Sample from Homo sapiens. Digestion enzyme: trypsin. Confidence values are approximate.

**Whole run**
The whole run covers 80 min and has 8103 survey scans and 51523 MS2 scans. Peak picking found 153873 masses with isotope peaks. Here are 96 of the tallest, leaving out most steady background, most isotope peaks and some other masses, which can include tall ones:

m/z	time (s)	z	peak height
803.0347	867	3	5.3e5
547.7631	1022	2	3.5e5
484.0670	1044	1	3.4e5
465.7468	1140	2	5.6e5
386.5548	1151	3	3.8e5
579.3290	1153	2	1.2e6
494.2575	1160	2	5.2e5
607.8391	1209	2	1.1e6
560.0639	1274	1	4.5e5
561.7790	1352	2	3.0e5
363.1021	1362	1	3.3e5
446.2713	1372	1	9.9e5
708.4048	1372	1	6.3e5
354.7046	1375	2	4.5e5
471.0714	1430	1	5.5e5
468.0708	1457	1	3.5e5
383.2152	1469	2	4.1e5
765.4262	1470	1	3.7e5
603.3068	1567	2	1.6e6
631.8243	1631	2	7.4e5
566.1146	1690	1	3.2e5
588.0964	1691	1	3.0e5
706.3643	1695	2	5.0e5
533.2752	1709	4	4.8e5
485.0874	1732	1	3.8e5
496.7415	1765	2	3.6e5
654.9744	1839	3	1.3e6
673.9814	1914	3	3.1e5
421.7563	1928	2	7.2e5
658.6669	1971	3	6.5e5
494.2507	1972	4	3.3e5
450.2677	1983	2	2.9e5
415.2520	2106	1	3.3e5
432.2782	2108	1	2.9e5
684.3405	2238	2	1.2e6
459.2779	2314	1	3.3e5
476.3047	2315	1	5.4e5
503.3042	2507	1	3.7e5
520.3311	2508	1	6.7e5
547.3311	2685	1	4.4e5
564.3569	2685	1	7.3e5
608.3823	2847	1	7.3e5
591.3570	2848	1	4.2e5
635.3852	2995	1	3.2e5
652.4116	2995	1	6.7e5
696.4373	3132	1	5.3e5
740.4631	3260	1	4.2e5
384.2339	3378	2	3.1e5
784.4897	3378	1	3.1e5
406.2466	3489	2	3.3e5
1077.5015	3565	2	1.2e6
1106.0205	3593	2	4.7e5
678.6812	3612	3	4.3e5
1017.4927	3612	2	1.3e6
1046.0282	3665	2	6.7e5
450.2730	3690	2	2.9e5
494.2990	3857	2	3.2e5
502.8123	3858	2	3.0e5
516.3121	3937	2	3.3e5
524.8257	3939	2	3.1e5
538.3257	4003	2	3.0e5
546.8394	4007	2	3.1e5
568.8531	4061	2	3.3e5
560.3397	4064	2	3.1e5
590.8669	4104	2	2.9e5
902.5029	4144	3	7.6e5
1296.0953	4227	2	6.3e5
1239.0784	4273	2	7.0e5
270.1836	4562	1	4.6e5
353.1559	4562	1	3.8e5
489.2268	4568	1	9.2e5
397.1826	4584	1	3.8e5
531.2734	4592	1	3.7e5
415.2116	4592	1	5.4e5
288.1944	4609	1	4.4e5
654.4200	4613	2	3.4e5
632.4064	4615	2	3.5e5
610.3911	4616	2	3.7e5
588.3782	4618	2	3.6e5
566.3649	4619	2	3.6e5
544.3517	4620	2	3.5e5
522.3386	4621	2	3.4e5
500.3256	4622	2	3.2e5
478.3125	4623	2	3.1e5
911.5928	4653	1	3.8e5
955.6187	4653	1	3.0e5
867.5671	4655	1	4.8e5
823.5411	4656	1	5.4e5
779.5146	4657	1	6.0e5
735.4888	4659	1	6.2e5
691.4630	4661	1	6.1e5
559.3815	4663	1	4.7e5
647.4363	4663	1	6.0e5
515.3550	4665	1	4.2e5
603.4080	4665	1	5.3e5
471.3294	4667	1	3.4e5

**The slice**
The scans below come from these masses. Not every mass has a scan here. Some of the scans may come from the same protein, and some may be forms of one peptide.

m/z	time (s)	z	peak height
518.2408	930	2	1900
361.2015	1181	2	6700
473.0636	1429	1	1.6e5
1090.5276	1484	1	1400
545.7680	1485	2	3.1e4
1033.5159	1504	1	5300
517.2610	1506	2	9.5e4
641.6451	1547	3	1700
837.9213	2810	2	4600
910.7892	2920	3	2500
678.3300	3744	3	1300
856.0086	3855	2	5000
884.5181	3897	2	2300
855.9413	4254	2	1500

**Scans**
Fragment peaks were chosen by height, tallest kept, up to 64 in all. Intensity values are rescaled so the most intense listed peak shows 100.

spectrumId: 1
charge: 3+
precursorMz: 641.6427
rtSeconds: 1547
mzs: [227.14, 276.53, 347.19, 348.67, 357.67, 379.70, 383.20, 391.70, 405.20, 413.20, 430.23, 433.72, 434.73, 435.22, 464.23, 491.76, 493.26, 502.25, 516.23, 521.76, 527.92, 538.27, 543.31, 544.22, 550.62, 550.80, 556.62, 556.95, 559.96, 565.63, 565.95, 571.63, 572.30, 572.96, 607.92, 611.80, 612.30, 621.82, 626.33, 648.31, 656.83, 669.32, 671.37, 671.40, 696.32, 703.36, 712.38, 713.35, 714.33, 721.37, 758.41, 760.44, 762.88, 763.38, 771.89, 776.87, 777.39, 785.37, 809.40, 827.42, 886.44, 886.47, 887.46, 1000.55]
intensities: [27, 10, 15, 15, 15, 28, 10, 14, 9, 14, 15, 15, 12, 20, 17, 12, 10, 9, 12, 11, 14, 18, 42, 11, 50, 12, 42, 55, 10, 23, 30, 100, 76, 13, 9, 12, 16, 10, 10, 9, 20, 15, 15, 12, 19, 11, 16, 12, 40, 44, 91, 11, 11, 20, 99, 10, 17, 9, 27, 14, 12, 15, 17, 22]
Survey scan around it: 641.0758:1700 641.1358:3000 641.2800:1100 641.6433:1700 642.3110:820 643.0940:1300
Candidate: unknown

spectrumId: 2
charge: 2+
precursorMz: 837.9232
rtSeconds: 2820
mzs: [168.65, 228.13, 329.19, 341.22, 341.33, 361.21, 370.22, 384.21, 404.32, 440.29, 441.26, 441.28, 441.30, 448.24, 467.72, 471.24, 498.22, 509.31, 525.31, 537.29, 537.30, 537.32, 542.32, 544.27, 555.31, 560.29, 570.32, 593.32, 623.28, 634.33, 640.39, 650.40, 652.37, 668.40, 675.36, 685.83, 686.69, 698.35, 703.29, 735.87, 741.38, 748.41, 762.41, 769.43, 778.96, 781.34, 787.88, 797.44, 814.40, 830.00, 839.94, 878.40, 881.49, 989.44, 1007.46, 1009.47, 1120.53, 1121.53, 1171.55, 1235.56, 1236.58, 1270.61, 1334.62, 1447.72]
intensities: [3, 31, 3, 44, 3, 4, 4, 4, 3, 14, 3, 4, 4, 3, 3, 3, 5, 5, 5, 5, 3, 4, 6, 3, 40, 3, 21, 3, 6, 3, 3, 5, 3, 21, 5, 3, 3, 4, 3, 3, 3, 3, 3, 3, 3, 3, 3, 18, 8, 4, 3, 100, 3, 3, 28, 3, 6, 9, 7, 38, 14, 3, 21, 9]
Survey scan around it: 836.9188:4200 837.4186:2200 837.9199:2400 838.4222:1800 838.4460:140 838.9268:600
Candidate: (+57.02)-AVLVDLEPGTM(+15.99)DSVR (75%)
Protein: Tubulin beta-4B chain (TUBB4B, P68371) (or a close relative), if the peptide is right
Identified fragments: 228.13 [b2] | 341.22 [b3] | 361.21 [y3] | 440.29 [b4] | 537.30 [b5-H2O] | 555.31 [b5] | 623.28 [y5] | 650.40 [b6-H2O] | 668.40 [b6] | 797.44 [b7] | 814.40 [y8-CH4SO] | 878.40 [y8] | 989.44 [y9-H2O] | 1007.46 [y9] | 1120.53 [y10] | 1171.55 [y11-CH4SO] | 1235.56 [y11] | 1334.62 [y12] | 1447.72 [y13]

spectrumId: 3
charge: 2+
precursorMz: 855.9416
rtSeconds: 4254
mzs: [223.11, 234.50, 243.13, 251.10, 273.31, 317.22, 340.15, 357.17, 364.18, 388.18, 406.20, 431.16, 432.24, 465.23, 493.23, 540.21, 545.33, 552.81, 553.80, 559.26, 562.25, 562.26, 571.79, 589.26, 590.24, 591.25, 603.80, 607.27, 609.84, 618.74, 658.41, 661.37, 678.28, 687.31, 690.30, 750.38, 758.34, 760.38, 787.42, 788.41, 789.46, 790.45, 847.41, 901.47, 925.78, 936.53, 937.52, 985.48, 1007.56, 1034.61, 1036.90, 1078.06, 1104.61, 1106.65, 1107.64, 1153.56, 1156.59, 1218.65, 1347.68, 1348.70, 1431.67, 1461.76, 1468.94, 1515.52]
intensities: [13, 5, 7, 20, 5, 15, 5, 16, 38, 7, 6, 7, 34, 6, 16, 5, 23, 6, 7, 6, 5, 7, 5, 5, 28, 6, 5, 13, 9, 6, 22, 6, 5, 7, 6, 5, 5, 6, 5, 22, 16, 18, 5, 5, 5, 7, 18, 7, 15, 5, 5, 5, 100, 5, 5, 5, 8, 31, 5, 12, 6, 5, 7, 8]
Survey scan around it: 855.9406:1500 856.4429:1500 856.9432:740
Candidate: SYLENPAFMLLDLK(+57.02) (45%) / SYLENPAFMLLD(+57.02)LK (10%)
The peaks do not settle the modification site.
Protein: Lipoamide acyltransferase component of branched-chain alpha-keto acid dehydrogenase complex, mitochondrial (DBT, P11182), if the peptide is right
Identified fragments (first sequence): 223.11 [a2] | 243.13 [internal-LE] | 251.10 [b2] | 317.22 [y2] | 364.18 [b3] | 406.20 [internal-YLE] | 432.24 [y3] | 465.23 [a4] | 493.23 [b4] | 545.33 [y4] | 552.81 [y9++] | 589.26 [b5-H2O] | 590.24 [b5-NH3] | 607.27 [b5] | 609.84 [y10++] | 658.41 [y5] | 687.31 [b6-NH3] | 758.34 [b7-NH3] | 789.46 [y6] | 936.53 [y7] | 1007.56 [y8] | 1104.61 [y9] | 1218.65 [y10] | 1347.68 [y11]

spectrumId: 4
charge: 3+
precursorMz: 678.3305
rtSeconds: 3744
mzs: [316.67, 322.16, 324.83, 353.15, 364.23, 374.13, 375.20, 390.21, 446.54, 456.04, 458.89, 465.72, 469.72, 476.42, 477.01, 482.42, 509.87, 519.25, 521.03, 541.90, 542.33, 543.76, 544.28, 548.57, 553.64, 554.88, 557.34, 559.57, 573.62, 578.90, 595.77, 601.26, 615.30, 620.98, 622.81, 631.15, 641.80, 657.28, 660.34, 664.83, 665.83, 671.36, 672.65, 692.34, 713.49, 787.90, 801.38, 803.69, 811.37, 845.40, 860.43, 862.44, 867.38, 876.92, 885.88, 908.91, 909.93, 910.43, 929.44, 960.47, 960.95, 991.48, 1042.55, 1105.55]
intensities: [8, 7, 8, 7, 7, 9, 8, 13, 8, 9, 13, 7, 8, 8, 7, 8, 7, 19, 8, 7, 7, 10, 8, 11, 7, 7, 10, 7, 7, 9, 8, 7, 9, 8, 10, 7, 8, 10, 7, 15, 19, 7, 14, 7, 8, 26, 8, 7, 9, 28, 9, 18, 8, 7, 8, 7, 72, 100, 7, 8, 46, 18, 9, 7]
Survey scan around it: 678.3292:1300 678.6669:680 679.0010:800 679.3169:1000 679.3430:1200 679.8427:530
Candidate: LTEDFVSHLETELEQSR (99%)
Protein: EVI5-like protein (EVI5L, Q96CN4)
Identified fragments: 316.67 [y5++] | 390.21 [y3] | 519.25 [y4] | 544.28 [y9-NH3++] | 664.83 [y11++] | 672.65 [prec-NH3+++] | 692.34 [b12-H2O++] | 787.90 [y13++] | 845.40 [y14++] | 862.44 [y7] | 909.93 [y15++] | 910.43 [y15++ iso1] | 929.44 [b8] | 960.47 [y16++] | 991.48 [y8]

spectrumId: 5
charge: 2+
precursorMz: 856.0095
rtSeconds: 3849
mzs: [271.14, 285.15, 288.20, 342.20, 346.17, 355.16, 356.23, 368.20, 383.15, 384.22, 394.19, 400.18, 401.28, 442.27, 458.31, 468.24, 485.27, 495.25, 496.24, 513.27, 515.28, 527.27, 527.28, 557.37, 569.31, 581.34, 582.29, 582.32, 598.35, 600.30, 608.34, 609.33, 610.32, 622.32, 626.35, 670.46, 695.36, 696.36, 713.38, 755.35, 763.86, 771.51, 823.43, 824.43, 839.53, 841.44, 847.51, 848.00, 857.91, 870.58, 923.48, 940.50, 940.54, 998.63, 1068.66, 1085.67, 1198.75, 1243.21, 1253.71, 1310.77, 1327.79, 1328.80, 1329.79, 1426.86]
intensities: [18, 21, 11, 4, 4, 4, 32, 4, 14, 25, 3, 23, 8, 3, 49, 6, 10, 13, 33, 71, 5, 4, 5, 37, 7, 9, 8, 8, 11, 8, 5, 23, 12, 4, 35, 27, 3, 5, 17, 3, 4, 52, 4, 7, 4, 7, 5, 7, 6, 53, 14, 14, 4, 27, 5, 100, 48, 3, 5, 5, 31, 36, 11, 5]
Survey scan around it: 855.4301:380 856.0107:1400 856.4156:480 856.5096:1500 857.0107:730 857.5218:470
Candidate: IGNVEISQVTIVGIIR (99%)
Protein: Replication protein A 32 kDa subunit (RPA2, P15927)
Identified fragments: 271.14 [internal-GNV] | 285.15 [b3] | 288.20 [y2] | 356.23 [a4] | 384.22 [b4] | 400.18 [internal-GNVE] | 401.28 [y3] | 442.27 [internal-QVTI] | 458.31 [y4] | 495.25 [b5-H2O] | 496.24 [b5-NH3] | 513.27 [b5] | 557.37 [y5] | 598.35 [a6] | 608.34 [b6-H2O] | 609.33 [b6-NH3] | 626.35 [b6] | 670.46 [y6] | 695.36 [b7-H2O] | 696.36 [b7-NH3] | 713.38 [b7] | 771.51 [y7] | 823.43 [b8-H2O] | 841.44 [b8] | 847.51 [prec-NH3++] | 870.58 [y8] | 923.48 [b9-NH3] | 940.50 [b9] | 998.63 [y9] | 1085.67 [y10] | 1198.75 [y11] | 1253.71 [b12] | 1310.77 [y12-NH3] | 1327.79 [y12] | 1328.80 [y12 iso1] | 1426.86 [y13]

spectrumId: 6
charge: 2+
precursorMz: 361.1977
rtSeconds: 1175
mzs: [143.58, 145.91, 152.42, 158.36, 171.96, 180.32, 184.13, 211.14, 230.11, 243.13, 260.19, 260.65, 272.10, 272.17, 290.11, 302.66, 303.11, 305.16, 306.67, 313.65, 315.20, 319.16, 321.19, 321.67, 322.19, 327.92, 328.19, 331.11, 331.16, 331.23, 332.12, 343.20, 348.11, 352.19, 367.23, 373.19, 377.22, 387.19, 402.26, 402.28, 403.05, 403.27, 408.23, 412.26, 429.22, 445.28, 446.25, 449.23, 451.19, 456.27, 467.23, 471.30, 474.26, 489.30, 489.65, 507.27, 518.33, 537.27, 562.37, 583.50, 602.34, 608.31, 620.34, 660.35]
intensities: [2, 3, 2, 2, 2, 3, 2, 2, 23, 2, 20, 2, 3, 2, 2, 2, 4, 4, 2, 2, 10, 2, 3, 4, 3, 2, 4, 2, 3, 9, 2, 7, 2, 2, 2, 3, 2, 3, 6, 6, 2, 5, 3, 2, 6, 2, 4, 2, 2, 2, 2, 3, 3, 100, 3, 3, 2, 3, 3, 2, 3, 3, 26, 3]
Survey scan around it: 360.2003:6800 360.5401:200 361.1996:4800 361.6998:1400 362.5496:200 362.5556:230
Candidate: TMSAALK (95%)
Protein: Lipoamide acyltransferase component of branched-chain alpha-keto acid dehydrogenase complex, mitochondrial (DBT, P11182)
Identified fragments: 230.11 [internal-SAA] | 260.19 [y2] | 331.23 [y3] | 343.20 [internal-SAAL] | 352.19 [prec-H2O++] | 402.28 [y4] | 471.30 [y5-H2O] | 489.30 [y5] | 602.34 [y6-H2O] | 620.34 [y6]

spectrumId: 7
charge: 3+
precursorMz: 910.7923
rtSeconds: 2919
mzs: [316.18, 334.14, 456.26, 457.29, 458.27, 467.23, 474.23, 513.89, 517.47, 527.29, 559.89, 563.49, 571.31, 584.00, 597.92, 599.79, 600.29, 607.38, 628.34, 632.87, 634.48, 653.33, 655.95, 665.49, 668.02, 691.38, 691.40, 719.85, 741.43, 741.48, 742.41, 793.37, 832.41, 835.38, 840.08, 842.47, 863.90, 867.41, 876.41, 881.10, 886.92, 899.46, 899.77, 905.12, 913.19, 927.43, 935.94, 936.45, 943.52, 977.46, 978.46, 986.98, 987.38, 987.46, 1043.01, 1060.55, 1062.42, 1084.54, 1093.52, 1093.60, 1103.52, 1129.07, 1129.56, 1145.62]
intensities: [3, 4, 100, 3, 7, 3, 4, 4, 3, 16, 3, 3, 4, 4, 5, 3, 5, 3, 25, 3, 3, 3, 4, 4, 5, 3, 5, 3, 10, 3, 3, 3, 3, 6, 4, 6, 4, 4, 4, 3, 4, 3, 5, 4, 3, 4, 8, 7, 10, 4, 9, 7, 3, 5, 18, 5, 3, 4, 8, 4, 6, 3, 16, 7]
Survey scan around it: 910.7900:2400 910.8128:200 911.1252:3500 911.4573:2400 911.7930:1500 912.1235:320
Candidate: (+57.02)-PAHLLQDDISSSYTTTTTITAPPSR (25%) / PAH(+57.02)LLQDDISSSYTTTTTITAPPSR (10%)
The peaks do not settle the modification site.
Protein: Stearoyl-CoA desaturase (SCD, O00767), if the peptide is right
Identified fragments (first sequence): 456.26 [y4] | 474.23 [b8++] | 527.29 [y5] | 628.34 [y6] | 741.43 [y7] | 793.37 [b14++] | 835.38 [b15-NH3++] | 842.47 [y8] | 905.12 [prec-NH3+++] | 935.94 [b17-H2O++] | 936.45 [b17-NH3++] | 943.52 [y9] | 986.98 [b18-NH3++] | 1043.01 [b19-H2O++] | 1060.55 [b9] | 1093.52 [b20-H2O++] | 1129.07 [b21-H2O++] | 1129.56 [b10-H2O] | 1145.62 [y11]

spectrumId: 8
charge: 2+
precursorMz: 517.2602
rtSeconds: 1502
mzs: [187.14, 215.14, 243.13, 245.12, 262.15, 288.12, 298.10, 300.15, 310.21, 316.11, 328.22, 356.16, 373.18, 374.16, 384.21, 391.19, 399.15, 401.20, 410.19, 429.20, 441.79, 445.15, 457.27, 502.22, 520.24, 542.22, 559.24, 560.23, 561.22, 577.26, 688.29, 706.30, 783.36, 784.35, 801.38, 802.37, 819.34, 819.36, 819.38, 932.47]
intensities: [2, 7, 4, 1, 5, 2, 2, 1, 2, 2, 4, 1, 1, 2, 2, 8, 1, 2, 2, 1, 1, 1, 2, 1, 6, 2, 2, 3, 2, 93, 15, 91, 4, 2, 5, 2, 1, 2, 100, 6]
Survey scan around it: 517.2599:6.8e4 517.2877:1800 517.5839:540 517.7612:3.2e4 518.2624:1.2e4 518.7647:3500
Candidate: TLLEGEESR (99%)
Protein: Keratin, type II cytoskeletal 1 (KRT1, P04264) (or a close relative), a common contaminant
Identified fragments: 215.14 [b2] | 243.13 [internal-LE] | 245.12 [y2-NH3] | 262.15 [y2] | 310.21 [b3-H2O] | 316.11 [internal-EGE] | 328.22 [b3] | 373.18 [y3-H2O] | 391.19 [y3] | 410.19 [y7++] | 429.20 [internal-LEGE] | 445.15 [internal-EGEE] | 457.27 [b4] | 520.24 [y4] | 559.24 [y5-H2O] | 560.23 [y5-NH3] | 577.26 [y5] | 688.29 [y6-H2O] | 706.30 [y6] | 801.38 [y7-H2O] | 819.38 [y7] | 932.47 [y8]

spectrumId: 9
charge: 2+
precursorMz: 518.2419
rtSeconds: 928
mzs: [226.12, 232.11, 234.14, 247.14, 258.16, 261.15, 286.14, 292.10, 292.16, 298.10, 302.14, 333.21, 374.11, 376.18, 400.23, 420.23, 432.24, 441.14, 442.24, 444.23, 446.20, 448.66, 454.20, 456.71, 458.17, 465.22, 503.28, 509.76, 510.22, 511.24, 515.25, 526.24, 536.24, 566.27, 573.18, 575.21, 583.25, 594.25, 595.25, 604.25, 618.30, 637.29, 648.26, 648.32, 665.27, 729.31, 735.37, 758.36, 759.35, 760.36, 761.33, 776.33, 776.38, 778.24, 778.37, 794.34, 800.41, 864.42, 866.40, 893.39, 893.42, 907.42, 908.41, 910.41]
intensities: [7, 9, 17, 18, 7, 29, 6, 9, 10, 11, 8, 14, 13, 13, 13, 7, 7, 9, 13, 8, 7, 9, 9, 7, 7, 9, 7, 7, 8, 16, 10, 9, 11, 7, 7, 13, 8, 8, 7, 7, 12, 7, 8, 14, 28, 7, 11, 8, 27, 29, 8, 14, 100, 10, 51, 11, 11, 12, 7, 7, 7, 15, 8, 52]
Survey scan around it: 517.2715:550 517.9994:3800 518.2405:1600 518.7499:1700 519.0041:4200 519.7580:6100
Candidate: (+57.02)-AMQDAEVSK (85%)
Protein: Stress-70 protein, mitochondrial (HSPA9, P38646)
Identified fragments: 232.11 [a2] | 234.14 [y2] | 333.21 [y3] | 648.32 [y6] | 758.36 [y7-H2O] | 759.35 [y7-NH3] | 776.38 [y7] | 907.42 [y8]

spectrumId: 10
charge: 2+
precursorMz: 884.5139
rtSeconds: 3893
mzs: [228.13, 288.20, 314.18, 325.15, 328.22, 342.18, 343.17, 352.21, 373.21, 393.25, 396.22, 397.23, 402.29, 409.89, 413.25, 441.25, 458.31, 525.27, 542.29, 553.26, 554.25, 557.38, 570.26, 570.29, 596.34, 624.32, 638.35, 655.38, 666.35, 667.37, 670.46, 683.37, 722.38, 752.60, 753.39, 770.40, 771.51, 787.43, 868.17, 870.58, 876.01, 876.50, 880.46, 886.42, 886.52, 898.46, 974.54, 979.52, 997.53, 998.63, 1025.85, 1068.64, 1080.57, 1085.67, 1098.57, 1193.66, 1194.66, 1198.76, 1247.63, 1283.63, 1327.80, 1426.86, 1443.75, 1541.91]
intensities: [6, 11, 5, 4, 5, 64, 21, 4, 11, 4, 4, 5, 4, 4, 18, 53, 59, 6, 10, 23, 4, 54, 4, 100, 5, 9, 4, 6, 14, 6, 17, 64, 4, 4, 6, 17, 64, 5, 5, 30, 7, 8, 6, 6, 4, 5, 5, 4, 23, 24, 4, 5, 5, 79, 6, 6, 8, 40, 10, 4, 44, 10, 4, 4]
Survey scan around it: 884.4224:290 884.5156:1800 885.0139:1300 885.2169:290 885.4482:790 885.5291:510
Compared with scan 5, the neutral mass is about 57.01 Da heavier. Shared peaks include scan 5's y6, y7, y8, y9, y10, y11, y12 and y13. Shifted by that mass: scan 5's b6 to 683.37, b7 to 770.40, b8 to 898.46, b9 to 997.53.
Candidate: (+57.02)-IGNVEISQVTIVGIIR (70%)
Protein: Replication protein A 32 kDa subunit (RPA2, P15927), if the peptide is right
Identified fragments: 228.13 [b2] | 288.20 [y2] | 314.18 [a3] | 325.15 [b3-NH3] | 342.18 [b3] | 413.25 [a4] | 441.25 [b4] | 458.31 [y4] | 542.29 [a5] | 553.26 [b5-NH3] | 557.38 [y5] | 570.29 [b5] | 655.38 [a6] | 666.35 [b6-NH3] | 670.46 [y6] | 683.37 [b6] | 770.40 [b7] | 771.51 [y7] | 870.58 [y8] | 876.01 [prec-NH3++] | 876.50 [prec-NH3++ iso1] | 880.46 [b8-H2O] | 898.46 [b8] | 979.52 [b9-H2O] | 997.53 [b9] | 998.63 [y9] | 1068.64 [y10-NH3] | 1080.57 [b10-H2O] | 1085.67 [y10] | 1098.57 [b10] | 1193.66 [b11-H2O] | 1194.66 [b11-H2O iso1] | 1198.76 [y11] | 1327.80 [y12] | 1426.86 [y13]

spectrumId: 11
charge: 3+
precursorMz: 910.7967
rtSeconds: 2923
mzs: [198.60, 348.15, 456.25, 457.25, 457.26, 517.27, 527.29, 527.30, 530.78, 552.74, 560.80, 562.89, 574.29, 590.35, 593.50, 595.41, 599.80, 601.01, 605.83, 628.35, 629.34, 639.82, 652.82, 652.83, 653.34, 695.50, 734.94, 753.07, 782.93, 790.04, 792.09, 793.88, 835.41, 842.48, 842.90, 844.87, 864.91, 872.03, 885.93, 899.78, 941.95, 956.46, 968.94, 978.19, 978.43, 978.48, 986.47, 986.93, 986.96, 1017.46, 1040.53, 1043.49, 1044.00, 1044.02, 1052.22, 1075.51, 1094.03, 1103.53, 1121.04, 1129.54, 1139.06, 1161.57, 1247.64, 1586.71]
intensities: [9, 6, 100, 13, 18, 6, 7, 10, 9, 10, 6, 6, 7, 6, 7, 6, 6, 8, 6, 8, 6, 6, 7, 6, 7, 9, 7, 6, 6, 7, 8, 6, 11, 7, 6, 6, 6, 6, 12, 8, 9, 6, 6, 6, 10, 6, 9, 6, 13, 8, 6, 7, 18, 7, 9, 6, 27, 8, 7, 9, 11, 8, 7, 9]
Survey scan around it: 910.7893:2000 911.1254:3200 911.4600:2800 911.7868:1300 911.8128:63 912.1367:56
Candidate: (+57.02)-PAHLLQDDISSSYTTTTTITAPPSR (20%) / PAH(+57.02)LLQDDISSSYTTTTTITAPPSR (15%)
The peaks do not settle the modification site.
Protein: Stearoyl-CoA desaturase (SCD, O00767), if the peptide is right
Identified fragments (first sequence): 456.25 [y4] | 527.30 [y5] | 530.78 [b9++] | 574.29 [b10++] | 628.35 [y6] | 652.82 [b12-NH3++] | 835.41 [b15-NH3++] | 842.48 [y8] | 885.93 [b16-NH3++] | 986.47 [b18-H2O++] | 986.96 [b18-NH3++] | 1043.49 [b19-NH3++] | 1094.03 [b20-NH3++] | 1129.54 [b21-NH3++]

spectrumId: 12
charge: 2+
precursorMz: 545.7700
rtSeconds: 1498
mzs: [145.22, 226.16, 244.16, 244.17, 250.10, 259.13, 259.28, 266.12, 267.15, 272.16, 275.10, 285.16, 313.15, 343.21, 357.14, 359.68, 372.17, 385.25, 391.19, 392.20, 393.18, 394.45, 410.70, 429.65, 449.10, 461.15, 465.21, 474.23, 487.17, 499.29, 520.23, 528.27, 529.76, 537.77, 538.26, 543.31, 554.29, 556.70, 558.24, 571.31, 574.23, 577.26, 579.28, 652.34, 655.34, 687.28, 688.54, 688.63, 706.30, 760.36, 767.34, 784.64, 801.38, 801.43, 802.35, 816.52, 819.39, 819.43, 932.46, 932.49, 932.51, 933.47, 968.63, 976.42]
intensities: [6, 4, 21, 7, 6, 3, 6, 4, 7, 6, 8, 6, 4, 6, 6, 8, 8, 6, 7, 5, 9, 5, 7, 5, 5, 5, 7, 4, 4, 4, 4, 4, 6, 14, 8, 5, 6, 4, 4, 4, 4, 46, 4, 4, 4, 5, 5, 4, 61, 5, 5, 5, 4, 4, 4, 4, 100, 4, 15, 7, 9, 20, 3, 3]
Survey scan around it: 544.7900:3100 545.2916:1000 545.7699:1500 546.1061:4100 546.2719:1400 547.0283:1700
Relative to scan 8, the neutral mass is about 57.02 Da heavier. Shared peaks include scan 8's y3, y4, y5, y6, y7 and y8. Moved by the same mass: scan 8's b2 to 272.16, b3 to 385.25.
Candidate: (+57.02)-TLLEGEESR (85%)
Protein: Keratin, type II cytoskeletal 1 (KRT1, P04264) (or a close relative), a common contaminant
Identified fragments: 244.16 [a2] | 272.16 [b2] | 385.25 [b3] | 391.19 [y3] | 520.23 [y4] | 543.31 [a5] | 571.31 [b5] | 577.26 [y5] | 706.30 [y6] | 801.38 [y7-H2O] | 802.35 [y7-NH3] | 819.39 [y7] | 932.46 [y8]

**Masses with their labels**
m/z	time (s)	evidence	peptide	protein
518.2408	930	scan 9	(+57.02)-AMQDAEVSK	HSPA9
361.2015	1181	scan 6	TMSAALK	DBT
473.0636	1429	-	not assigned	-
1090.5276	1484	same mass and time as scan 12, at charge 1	(+57.02)-TLLEGEESR	KRT1 (or a close relative), a contaminant
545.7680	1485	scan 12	(+57.02)-TLLEGEESR	KRT1 (or a close relative), a contaminant
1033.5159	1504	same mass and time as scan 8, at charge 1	TLLEGEESR	KRT1 (or a close relative), a contaminant
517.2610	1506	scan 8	TLLEGEESR	KRT1 (or a close relative), a contaminant
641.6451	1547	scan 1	not assigned	-
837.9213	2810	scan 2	(+57.02)-AVLVDLEPGTM(+15.99)DSVR (uncertain)	TUBB4B (or a close relative), if the peptide is right
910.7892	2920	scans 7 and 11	(+57.02)-PAHLLQDDISSSYTTTTTITAPPSR (only a guess)	SCD, if the peptide is right
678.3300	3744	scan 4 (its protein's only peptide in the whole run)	LTEDFVSHLETELEQSR	EVI5L (rests on one peptide)
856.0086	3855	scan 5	IGNVEISQVTIVGIIR	RPA2
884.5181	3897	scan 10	(+57.02)-IGNVEISQVTIVGIIR (uncertain)	RPA2, if the peptide is right
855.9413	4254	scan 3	SYLENPAFMLLDLK(+57.02) (only a guess)	DBT, if the peptide is right